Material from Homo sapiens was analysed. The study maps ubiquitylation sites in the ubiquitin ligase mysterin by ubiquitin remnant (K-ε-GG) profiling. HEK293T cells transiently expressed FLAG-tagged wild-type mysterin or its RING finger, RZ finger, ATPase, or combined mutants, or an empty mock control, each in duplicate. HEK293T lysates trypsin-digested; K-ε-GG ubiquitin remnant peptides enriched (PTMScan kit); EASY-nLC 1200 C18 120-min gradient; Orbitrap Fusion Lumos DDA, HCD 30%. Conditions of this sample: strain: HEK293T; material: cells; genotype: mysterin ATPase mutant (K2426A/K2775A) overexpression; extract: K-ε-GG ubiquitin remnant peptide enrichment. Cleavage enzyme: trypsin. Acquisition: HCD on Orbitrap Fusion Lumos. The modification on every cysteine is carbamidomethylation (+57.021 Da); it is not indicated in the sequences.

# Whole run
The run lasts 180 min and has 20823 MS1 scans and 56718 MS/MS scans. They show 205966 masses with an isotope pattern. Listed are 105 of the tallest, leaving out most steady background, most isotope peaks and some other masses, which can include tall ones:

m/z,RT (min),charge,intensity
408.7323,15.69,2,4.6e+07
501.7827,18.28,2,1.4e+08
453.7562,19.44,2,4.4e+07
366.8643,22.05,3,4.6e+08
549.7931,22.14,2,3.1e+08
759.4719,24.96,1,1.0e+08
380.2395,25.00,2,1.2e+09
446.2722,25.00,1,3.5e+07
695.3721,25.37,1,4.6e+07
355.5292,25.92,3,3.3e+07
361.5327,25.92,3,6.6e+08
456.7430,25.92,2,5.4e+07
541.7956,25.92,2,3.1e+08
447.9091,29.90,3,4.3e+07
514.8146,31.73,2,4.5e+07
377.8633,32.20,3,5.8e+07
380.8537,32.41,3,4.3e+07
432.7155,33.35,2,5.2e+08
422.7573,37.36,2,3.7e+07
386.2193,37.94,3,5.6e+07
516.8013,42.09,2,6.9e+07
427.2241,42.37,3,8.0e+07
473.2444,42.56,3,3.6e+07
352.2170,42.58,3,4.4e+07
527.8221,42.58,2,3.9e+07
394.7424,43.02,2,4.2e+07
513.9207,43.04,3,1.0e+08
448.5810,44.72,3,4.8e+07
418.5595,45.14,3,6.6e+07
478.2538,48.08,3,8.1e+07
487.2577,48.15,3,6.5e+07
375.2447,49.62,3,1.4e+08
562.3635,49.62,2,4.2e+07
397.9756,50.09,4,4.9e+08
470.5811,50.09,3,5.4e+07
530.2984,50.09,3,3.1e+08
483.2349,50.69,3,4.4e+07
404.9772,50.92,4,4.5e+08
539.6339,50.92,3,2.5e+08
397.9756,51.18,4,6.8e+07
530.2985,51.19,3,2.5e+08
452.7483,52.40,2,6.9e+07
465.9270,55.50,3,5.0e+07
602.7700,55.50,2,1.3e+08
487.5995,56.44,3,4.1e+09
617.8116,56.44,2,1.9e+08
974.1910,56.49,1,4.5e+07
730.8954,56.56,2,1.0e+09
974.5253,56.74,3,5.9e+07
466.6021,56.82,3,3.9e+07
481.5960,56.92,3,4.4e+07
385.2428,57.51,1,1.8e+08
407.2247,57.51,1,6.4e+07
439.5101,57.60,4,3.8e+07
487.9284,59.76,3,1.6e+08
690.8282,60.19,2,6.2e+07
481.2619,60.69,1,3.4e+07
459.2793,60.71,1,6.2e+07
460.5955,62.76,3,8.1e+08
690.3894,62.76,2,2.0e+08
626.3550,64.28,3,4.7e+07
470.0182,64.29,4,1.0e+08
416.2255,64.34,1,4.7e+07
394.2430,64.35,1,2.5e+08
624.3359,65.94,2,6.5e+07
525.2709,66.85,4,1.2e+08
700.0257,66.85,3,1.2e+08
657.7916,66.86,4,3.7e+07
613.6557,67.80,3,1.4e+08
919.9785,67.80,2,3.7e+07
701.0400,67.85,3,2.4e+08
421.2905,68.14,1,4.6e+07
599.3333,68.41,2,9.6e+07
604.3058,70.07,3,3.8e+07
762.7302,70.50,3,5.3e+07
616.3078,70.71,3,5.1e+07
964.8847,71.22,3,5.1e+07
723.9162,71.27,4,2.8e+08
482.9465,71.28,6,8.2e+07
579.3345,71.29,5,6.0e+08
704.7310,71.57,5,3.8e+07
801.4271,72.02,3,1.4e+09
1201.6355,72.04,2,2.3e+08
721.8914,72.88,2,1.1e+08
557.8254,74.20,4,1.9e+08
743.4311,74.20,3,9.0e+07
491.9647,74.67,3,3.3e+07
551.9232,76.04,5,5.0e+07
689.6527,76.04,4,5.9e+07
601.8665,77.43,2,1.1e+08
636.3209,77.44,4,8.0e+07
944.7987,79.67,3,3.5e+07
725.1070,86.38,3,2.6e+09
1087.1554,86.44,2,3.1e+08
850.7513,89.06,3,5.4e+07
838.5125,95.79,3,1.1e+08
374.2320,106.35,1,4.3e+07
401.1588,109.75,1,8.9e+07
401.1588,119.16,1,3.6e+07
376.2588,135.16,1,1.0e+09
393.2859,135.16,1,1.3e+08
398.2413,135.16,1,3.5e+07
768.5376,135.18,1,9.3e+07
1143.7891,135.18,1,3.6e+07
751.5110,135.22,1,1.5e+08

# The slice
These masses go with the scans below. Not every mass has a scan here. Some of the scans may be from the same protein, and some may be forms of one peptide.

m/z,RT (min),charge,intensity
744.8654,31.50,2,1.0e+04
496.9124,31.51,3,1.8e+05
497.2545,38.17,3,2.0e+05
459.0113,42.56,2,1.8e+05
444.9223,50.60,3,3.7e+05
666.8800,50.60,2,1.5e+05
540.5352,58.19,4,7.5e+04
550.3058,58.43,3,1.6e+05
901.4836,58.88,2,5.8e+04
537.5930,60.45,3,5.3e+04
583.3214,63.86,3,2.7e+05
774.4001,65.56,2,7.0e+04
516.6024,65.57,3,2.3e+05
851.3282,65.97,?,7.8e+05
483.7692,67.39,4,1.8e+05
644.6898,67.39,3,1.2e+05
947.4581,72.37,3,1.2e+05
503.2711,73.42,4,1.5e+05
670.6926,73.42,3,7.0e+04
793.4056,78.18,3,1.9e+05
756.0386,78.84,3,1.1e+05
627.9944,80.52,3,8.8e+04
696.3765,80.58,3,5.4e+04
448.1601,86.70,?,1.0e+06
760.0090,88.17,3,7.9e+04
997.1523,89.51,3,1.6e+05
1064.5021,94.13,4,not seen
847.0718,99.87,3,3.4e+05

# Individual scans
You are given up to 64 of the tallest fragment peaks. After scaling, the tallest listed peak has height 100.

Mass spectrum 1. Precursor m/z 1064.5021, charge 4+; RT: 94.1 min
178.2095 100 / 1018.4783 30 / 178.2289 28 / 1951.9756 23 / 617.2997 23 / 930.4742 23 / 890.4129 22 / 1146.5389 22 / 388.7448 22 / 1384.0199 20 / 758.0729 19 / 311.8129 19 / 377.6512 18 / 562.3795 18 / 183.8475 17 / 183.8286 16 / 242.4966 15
Best match: APPAPGPASGGSGEVDELFDVK(+114.04)NAFYIGSYQQCINEAQR via the M+1 peak
Reliability: 0.60
Competing matches: anything else (confidence 0.40)
Peak assignments:
y5	617.2997
y7	890.4129
y8	1018.4783
y9	1146.5389

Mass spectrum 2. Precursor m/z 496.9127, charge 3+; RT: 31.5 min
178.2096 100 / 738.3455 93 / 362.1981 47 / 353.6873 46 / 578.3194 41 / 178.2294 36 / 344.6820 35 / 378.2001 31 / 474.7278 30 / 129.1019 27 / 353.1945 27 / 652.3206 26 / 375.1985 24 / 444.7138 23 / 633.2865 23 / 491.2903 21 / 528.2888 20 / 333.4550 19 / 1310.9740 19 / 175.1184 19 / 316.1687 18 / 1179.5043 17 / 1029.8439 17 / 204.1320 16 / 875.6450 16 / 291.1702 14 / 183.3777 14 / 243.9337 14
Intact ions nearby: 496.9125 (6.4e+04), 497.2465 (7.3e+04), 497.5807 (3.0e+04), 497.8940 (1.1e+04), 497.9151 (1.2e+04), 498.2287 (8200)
Best match: GHK(+114.04)NTVCSLSSGK
Reliability: 0.99
Peak assignments:
y2	204.1320
y3	291.1702
y4	378.2001
y5	491.2903
y6	578.3194
y7	738.3455
b5	652.3206
y1-18	129.1019

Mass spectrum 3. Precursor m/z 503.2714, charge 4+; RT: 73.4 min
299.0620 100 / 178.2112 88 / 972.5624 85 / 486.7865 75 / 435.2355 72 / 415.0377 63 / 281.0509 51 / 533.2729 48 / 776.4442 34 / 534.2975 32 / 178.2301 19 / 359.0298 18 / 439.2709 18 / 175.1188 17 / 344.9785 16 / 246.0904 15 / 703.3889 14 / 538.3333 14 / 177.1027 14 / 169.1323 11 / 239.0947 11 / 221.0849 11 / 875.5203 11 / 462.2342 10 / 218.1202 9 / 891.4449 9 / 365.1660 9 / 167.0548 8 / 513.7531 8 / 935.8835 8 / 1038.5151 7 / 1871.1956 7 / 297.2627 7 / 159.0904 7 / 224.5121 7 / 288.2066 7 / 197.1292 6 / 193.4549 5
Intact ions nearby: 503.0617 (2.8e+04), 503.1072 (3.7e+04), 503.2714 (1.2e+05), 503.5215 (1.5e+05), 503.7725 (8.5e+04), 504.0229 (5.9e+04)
Best match: KFGEAIGMGFPVK(+114.04)VPYR
Reliability: 0.99
Peak assignments:
y1	175.1188
y3	435.2355
y3^2+	218.1202
y4	534.2975
y5	776.4442
y6	875.5203
y7	972.5624
y7^2+	486.7865
b4	462.2342
b5	533.2729
b7	703.3889
b9	891.4449
b10	1038.5151
PV-28 internal	169.1323
PV internal	197.1292
GMG internal	246.0904
PVK(+114.04) internal	439.2709
PVK(+114.04)V internal	538.3333

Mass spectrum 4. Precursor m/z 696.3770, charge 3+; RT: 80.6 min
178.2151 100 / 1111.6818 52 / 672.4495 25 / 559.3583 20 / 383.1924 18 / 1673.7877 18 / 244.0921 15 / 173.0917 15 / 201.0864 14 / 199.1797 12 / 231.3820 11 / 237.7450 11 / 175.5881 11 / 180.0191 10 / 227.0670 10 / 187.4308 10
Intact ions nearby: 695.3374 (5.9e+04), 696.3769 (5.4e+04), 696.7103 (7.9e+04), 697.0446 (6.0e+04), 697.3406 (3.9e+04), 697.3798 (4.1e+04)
Best match: EAVTFDQANPTQILGK(+114.04)LK
Reliability: 0.60
Competing matches: anything else (confidence 0.40)
Peak assignments:
y4	559.3583
y5	672.4495
y9	1111.6818
b2	201.0864
b4-18	383.1924
a2	173.0917
DQ internal	244.0921

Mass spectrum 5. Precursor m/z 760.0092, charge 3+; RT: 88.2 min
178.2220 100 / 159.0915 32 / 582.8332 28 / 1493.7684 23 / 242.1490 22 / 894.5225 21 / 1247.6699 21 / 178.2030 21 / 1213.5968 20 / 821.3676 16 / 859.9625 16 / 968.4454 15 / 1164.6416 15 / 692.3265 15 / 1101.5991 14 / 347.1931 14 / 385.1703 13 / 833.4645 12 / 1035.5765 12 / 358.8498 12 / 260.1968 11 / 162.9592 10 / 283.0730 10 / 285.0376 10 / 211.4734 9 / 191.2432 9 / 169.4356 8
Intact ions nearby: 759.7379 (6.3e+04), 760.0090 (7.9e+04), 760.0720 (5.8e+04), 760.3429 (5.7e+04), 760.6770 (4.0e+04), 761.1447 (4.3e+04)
Best match: WGFTK(+114.04)FNADEFEDMVAEK
Reliability: 0.60
Competing matches: anything else (confidence 0.40)
Peak assignments:
y3	347.1931
y6	692.3265
y7	821.3676
y8	968.4454
imm. W	159.0915

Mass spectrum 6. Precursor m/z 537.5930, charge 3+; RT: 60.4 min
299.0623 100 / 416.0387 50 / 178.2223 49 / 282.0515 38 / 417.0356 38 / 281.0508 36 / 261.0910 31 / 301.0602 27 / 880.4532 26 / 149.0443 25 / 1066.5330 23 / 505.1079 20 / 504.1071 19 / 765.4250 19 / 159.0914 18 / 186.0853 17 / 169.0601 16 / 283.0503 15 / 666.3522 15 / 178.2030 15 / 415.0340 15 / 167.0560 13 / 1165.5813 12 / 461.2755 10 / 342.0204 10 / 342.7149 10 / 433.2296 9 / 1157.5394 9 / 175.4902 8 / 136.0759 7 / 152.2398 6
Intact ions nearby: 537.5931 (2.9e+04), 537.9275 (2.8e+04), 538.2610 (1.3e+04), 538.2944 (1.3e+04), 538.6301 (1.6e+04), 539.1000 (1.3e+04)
Best match: GQMEVWDVK(+114.04)NYK
Reliability: 0.65
Competing matches: GQMEVWDVKNYK(+114.04) (confidence 0.35)
The fragments leave the site open.
Peak assignments (top candidate):
y4	666.3522
y5	765.4250
y6	880.4532
y7	1066.5330
y8	1165.5813
b2	186.0853
b2-17	169.0601
imm. Y	136.0759
imm. W	159.0914

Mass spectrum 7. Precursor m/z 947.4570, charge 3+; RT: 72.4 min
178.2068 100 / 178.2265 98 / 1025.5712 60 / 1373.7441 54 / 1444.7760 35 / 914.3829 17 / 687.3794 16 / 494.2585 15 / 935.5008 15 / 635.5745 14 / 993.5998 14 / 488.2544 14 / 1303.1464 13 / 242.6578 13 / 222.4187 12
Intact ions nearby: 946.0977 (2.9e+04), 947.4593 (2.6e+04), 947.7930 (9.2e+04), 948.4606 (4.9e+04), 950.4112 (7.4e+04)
Best match: GDVMSTACGTPGYVAPEVLAQK(+114.04)PYSK
Reliability: 0.55
Competing matches: anything else (confidence 0.45)
Peak assignments:
y4	494.2585
y7	935.5008
y11	1373.7441
y11^2+	687.3794
y12	1444.7760
PGYVA internal	488.2544

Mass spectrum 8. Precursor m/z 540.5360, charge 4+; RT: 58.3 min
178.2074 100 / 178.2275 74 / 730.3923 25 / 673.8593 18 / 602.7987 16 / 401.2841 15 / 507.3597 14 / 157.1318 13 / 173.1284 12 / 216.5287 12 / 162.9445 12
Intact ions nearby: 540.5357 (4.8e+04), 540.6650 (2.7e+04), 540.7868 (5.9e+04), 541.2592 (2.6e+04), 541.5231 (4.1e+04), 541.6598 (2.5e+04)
Best match: QQTDNLLK(+114.04)SHASGTYLIR
Reliability: 0.60
Competing matches: anything else (confidence 0.40)
Peak assignments:
y3	401.2841
y11^2+	673.8593
y12^2+	730.3923

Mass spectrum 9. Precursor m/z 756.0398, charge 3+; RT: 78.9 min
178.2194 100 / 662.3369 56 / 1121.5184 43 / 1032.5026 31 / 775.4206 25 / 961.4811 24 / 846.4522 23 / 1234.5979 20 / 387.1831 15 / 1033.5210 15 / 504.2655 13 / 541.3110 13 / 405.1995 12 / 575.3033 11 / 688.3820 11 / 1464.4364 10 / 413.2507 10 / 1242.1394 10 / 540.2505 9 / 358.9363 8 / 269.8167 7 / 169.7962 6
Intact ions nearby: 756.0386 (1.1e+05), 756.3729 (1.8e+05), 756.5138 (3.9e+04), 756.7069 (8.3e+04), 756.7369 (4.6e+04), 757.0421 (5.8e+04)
Best match: K(+114.04)AVQFGTGELCDAISAVEEK
Reliability: 0.99
Peak assignments:
y3	405.1995
y4	504.2655
y5	575.3033
y6	662.3369
y7	775.4206
y9	961.4811
y10	1121.5184
y11	1234.5979
b3	413.2507
b4	541.3110
b5	688.3820
b7	846.4522
b9	1032.5026
y3-18	387.1831

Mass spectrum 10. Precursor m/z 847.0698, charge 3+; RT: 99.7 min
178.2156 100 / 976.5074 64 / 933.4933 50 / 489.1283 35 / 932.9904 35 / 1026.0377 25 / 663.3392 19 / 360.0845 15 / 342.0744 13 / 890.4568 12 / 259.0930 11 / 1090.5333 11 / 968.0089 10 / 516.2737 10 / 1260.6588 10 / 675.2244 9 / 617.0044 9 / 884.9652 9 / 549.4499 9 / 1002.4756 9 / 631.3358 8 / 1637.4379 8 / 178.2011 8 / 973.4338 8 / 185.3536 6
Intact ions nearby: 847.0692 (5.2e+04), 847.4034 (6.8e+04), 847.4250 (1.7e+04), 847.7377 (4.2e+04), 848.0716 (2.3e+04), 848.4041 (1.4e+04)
Best match: EELCM(+15.99)GAIKCQLNLDILMEDK
Reliability: 0.35
Competing matches: anything else (confidence 0.65)
Peak assignments:
y8	976.5074
y9	1090.5333
b2	259.0930

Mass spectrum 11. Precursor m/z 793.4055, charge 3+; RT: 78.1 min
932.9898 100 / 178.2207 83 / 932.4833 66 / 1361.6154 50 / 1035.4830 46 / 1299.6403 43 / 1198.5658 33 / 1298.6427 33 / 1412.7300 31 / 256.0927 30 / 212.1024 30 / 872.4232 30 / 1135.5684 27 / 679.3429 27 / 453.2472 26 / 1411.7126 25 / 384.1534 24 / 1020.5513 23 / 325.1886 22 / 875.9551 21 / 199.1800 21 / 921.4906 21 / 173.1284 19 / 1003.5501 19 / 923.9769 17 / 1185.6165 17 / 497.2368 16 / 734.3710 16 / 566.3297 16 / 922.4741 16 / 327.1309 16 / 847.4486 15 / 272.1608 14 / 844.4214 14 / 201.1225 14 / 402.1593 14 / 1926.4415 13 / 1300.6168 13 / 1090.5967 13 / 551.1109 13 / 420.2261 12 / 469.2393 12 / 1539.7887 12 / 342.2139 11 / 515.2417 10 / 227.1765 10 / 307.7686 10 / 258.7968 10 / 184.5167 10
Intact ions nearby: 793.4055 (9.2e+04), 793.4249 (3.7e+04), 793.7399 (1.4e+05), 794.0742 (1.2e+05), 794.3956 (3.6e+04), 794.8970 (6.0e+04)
Best match: DGTAGIPNLQLYDVK(+114.04)TGTCLK
Reliability: 0.99
Peak assignments:
y3	420.2261
y6	679.3429
y7	921.4906
y8	1020.5513
y9	1135.5684
y10	1298.6427
y11	1411.7126
y12	1539.7887
y15^2+	932.4833
b5	402.1593
b6	515.2417
y15-17^2+	923.9769
b3-18	256.0927
b4-18	327.1309
b5-18	384.1534
b6-18	497.2368
IPN internal	325.1886
PNLQ internal	453.2472
PNLQL internal	566.3297
y15^2+ iso1	932.9898
y10 iso1	1299.6403

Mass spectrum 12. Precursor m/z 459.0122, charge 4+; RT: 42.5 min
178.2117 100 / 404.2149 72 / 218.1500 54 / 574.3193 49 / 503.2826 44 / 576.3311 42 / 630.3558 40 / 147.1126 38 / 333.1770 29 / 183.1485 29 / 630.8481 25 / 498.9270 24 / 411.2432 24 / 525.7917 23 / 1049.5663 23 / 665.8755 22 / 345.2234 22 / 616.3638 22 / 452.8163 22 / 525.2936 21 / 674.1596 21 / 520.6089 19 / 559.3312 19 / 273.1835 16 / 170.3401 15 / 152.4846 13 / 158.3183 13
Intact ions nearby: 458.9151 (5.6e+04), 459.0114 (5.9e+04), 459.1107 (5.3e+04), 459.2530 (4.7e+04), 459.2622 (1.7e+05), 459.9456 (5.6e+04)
Best match: K(+114.04)IVKEAHEPLAVADAK
Reliability: 0.55
Competing matches: KIVK(+114.04)EAHEPLAVADAK (confidence 0.45)
The fragments leave the site open.
Peak assignments (top candidate):
y1	147.1126
y2	218.1500
y3	333.1770
y4	404.2149
y5	503.2826
y6	574.3193
b8	1049.5663
b8^2+	525.2936
b10^2+	630.3558
b11^2+	665.8755
b8^2+ iso1	525.7917

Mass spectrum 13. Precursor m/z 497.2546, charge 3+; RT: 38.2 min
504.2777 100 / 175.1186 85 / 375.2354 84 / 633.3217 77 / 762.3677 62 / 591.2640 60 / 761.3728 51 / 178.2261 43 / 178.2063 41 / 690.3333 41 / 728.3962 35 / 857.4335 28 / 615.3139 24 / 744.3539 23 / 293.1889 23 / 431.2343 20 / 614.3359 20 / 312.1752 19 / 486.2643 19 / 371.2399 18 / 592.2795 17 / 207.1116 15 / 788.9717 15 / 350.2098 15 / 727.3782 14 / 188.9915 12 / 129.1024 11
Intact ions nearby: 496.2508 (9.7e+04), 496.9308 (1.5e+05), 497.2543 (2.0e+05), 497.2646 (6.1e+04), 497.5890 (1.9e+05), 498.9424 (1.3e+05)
Best match: KK(+114.04)ELDEEESIR
Reliability: 0.80
Competing matches: K(+114.04)KELDEEESIR (confidence 0.20)
The fragments leave the site open.
Peak assignments (top candidate):
y1	175.1186
y3	375.2354
y4	504.2777
y5	633.3217
y6	762.3677
b2	371.2399
b5	728.3962
b6	857.4335
y4-18	486.2643
y5-18	615.3139
y6-18	744.3539

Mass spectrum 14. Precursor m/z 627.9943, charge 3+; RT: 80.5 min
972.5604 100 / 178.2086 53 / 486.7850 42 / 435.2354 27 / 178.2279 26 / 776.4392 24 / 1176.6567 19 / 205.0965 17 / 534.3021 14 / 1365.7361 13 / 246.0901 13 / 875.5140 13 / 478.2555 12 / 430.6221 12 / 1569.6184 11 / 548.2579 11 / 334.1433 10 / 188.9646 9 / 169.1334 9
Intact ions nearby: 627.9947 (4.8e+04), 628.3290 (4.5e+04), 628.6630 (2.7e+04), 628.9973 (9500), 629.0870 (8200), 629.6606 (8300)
Against scan 3, the neutral mass is about 128.10 Da lighter. The peaks in common include that scan's y3, y4, y5, y6, y7 and y7^2+. Moved by the same mass: that scan's b4 to 334.1433 (b3 here).
Best match: FGEAIGMGFPVK(+114.04)VPYR
Reliability: 0.99
Peak assignments:
y3	435.2354
y4	534.3021
y5	776.4392
y6	875.5140
y7	972.5604
y7^2+	486.7850
y9	1176.6567
b2	205.0965
b3	334.1433
GMG internal	246.0901

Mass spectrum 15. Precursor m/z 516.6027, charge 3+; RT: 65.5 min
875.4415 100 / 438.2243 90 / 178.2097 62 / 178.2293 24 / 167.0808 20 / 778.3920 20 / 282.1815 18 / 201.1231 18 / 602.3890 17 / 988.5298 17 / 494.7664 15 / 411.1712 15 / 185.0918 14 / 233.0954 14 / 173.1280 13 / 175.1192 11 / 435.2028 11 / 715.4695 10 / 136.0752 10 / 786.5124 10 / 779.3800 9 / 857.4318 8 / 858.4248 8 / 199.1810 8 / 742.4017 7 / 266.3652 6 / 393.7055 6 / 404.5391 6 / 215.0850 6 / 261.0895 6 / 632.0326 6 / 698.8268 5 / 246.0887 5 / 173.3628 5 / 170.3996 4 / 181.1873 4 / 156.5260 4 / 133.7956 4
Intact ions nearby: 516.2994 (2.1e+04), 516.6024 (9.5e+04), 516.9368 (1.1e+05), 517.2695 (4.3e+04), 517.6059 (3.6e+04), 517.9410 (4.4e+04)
Best match: EMVSLLPTK(+114.04)MER
Reliability: 0.99
Peak assignments:
y1	175.1192
y3	435.2028
y5	778.3920
y6	875.4415
y6^2+	438.2243
y7	988.5298
y7^2+	494.7664
b2	261.0895
y6-18	857.4318
a2	233.0954
SL-28 internal	173.1280
SL internal	201.1231

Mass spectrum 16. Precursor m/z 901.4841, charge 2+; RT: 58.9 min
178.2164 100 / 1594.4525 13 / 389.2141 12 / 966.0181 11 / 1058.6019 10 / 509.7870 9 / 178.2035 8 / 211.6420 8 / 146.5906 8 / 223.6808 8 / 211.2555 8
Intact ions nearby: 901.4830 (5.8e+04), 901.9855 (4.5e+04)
Best match: VAAAASCLSQK(+114.04)VLGQGK
Reliability: 0.60
Competing matches: anything else (confidence 0.40)
Peak assignments:
y4	389.2141
y9	1058.6019

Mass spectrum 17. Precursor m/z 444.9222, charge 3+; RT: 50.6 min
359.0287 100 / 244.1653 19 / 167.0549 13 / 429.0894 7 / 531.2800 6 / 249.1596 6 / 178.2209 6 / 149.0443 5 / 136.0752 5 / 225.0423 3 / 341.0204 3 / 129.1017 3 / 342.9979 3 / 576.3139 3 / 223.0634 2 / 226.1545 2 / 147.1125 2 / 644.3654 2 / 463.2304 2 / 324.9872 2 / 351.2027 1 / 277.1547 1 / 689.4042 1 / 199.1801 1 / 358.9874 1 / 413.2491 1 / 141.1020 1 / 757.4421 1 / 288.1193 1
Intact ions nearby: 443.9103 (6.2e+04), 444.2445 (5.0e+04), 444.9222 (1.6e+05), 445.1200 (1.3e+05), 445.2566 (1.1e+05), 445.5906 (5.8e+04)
Best match: LYGK(+114.04)IITADPK
Reliability: 0.99
Peak assignments:
y1	147.1125
y2	244.1653
y5	531.2800
y6	644.3654
y7	757.4421
b2	277.1547
b4	576.3139
b5	689.4042
y1-18	129.1017
y2-18	226.1545
a2	249.1596
TAD internal	288.1193
GK(+114.04)I internal	413.2491
YGK(+114.04) internal	463.2304
imm. Y	136.0752

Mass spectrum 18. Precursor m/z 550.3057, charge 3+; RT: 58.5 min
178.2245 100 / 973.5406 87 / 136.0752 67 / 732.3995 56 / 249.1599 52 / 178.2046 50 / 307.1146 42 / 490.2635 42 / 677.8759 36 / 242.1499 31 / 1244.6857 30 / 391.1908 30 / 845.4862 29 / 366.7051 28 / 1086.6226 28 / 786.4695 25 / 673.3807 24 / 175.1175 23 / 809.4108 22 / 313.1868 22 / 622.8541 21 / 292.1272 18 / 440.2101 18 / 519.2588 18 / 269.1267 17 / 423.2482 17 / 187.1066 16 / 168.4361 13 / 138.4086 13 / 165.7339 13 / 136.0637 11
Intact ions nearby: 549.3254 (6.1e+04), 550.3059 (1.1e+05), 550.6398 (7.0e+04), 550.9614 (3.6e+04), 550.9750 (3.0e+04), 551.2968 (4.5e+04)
Best match: IYQGTLGAIK(+114.04)VTDR
Reliability: 0.99
Peak assignments:
y1	175.1175
y3	391.1908
y4	490.2635
y5	732.3995
y5^2+	366.7051
y6	845.4862
y6^2+	423.2482
y8	973.5406
y9	1086.6226
y11	1244.6857
y11^2+	622.8541
y12-18^2+	677.8759
a2	249.1599
LGA internal	242.1499
YQ internal	292.1272
imm. Y	136.0752

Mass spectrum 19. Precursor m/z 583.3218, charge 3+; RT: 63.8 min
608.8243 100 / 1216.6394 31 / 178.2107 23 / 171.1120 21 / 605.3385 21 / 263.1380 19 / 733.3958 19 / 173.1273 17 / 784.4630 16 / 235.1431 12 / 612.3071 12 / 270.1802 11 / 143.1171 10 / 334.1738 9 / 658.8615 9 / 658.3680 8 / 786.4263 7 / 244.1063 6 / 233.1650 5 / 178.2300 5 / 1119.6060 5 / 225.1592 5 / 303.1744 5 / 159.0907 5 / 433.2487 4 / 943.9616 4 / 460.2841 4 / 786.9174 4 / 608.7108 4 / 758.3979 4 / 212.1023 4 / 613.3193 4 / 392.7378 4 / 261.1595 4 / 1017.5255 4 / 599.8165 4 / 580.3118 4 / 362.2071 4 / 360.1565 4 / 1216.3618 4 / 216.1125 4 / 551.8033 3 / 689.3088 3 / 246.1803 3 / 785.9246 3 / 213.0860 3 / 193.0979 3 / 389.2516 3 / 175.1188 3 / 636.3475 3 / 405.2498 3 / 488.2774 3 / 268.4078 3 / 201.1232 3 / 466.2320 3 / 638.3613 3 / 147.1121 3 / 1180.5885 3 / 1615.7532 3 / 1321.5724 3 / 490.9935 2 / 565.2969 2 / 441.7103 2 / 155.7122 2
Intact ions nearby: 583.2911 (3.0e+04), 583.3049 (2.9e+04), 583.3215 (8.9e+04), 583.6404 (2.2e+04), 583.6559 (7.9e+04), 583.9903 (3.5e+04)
Best match: VAVYVPGSK(+114.04)GAPSFVR
Reliability: 0.99
Peak assignments:
y1	175.1188
y5	605.3385
y5^2+	303.1744
y7	733.3958
y8^2+	488.2774
y10	1119.6060
y11	1216.6394
y11^2+	608.8243
y12^2+	658.3680
b2	171.1120
b3	270.1802
b4	433.2487
y11-18^2+	599.8165
a2	143.1171
a4	405.2498
VY-28 internal	235.1431
VY internal	263.1380
AVY internal	334.1738
VYV internal	362.2071
PGSK(+114.04)GA internal	612.3071

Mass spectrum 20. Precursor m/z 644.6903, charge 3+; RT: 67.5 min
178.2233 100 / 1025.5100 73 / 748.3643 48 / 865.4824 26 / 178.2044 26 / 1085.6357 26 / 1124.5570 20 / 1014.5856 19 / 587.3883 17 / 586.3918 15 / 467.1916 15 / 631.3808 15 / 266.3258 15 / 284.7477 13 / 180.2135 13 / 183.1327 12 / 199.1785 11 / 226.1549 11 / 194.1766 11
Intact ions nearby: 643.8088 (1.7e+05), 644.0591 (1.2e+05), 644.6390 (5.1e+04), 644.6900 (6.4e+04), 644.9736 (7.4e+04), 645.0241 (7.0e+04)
Best match: EAHEPLAVADAK(+114.04)LGGVIK
Reliability: 0.90
Peak assignments:
y6	586.3918
y9	1014.5856
y10	1085.6357
b4	467.1916
b7	748.3643

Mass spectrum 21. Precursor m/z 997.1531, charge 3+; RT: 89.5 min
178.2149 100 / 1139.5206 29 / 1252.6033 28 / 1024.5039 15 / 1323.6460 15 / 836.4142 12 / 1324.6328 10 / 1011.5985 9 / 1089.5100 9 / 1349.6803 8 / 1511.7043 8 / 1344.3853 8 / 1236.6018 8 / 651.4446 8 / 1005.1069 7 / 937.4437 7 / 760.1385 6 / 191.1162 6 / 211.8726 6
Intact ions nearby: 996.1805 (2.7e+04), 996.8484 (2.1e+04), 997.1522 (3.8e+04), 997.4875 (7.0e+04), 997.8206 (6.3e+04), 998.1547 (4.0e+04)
Best match: AFAEK(+114.04)NNLSFIETSALDSTNVEEAFK
Reliability: 0.90
Peak assignments:
y7	836.4142
y9	1024.5039
y10	1139.5206
y11	1252.6033
y12	1323.6460
y14	1511.7043
b10	1236.6018
b11	1349.6803
a2	191.1162

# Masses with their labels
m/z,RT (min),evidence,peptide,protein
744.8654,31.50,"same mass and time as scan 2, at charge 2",GHK(+114.04)NTVCSLSSGK,PLAA
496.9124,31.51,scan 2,GHK(+114.04)NTVCSLSSGK,PLAA
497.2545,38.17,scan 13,KK(+114.04)ELDEEESIR (site uncertain),KIFBP
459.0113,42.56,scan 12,K(+114.04)IVKEAHEPLAVADAK (site uncertain),NOP58
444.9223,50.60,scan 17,LYGK(+114.04)IITADPK,KIFBP
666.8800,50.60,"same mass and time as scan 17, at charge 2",LYGK(+114.04)IITADPK,KIFBP
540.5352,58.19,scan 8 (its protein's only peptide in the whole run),QQTDNLLK(+114.04)SHASGTYLIR (uncertain),"VAV2, if the peptide is right (rests on one peptide)"
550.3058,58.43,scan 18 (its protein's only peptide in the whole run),IYQGTLGAIK(+114.04)VTDR,BAZ1A (rests on one peptide)
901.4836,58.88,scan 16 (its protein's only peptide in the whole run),VAAAASCLSQK(+114.04)VLGQGK (uncertain),"CCNB2, if the peptide is right (rests on one peptide)"
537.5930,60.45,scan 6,GQMEVWDVK(+114.04)NYK (site uncertain),EIF2A
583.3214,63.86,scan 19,VAVYVPGSK(+114.04)GAPSFVR,EIF2A
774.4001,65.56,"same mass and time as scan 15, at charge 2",EMVSLLPTK(+114.04)MER,KIFBP
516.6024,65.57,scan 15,EMVSLLPTK(+114.04)MER,KIFBP
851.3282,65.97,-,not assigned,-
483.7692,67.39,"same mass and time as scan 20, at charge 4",EAHEPLAVADAK(+114.04)LGGVIK,NOP58
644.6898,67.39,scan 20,EAHEPLAVADAK(+114.04)LGGVIK,NOP58
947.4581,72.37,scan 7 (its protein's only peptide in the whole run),GDVMSTACGTPGYVAPEVLAQK(+114.04)PYSK (uncertain),"CAMK1D, if the peptide is right (rests on one peptide)"
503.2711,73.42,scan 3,KFGEAIGMGFPVK(+114.04)VPYR,GTF2I
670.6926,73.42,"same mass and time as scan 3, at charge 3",KFGEAIGMGFPVK(+114.04)VPYR,GTF2I
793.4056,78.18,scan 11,DGTAGIPNLQLYDVK(+114.04)TGTCLK,EIF2A
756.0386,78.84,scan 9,K(+114.04)AVQFGTGELCDAISAVEEK,KIFBP
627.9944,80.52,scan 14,FGEAIGMGFPVK(+114.04)VPYR,GTF2I
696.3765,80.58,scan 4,EAVTFDQANPTQILGK(+114.04)LK (uncertain),"PLAA, if the peptide is right"
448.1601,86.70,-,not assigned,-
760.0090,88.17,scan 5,WGFTK(+114.04)FNADEFEDMVAEK (uncertain),"RPL10, if the peptide is right"
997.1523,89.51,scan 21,AFAEK(+114.04)NNLSFIETSALDSTNVEEAFK,RAB11B
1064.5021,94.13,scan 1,APPAPGPASGGSGEVDELFDVK(+114.04)NAFYIGSYQQCINEAQR via the M+1 peak (uncertain),"COPE, if the peptide is right"
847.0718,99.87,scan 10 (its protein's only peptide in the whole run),EELCM(+15.99)GAIKCQLNLDILMEDK (only a guess),"PCDHGA12, if the peptide is right (rests on one peptide)"

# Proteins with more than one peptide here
- Scans 3 and 14: 2 peptides of General transcription factor II-I (GTF2I, P78347). These scans cover residues 879-895 of its 998 residues.
- Scans 6, 11 and 19: 3 peptides of Eukaryotic translation initiation factor 2A (EIF2A, Q9BY44). These scans cover residues 101-121, 184-199 and 339-350 of its 585 residues.
- Scans 9, 13, 15 and 17: 4 peptides of KIF-binding protein (KIFBP, Q96EK5). These scans cover residues 349-359, 361-380, 553-563 and 602-613 of its 621 residues.
- Scans 12 and 20: 2 peptides of Nucleolar protein 58 (NOP58, Q9Y2X3). These scans cover residues 78-99 of its 529 residues.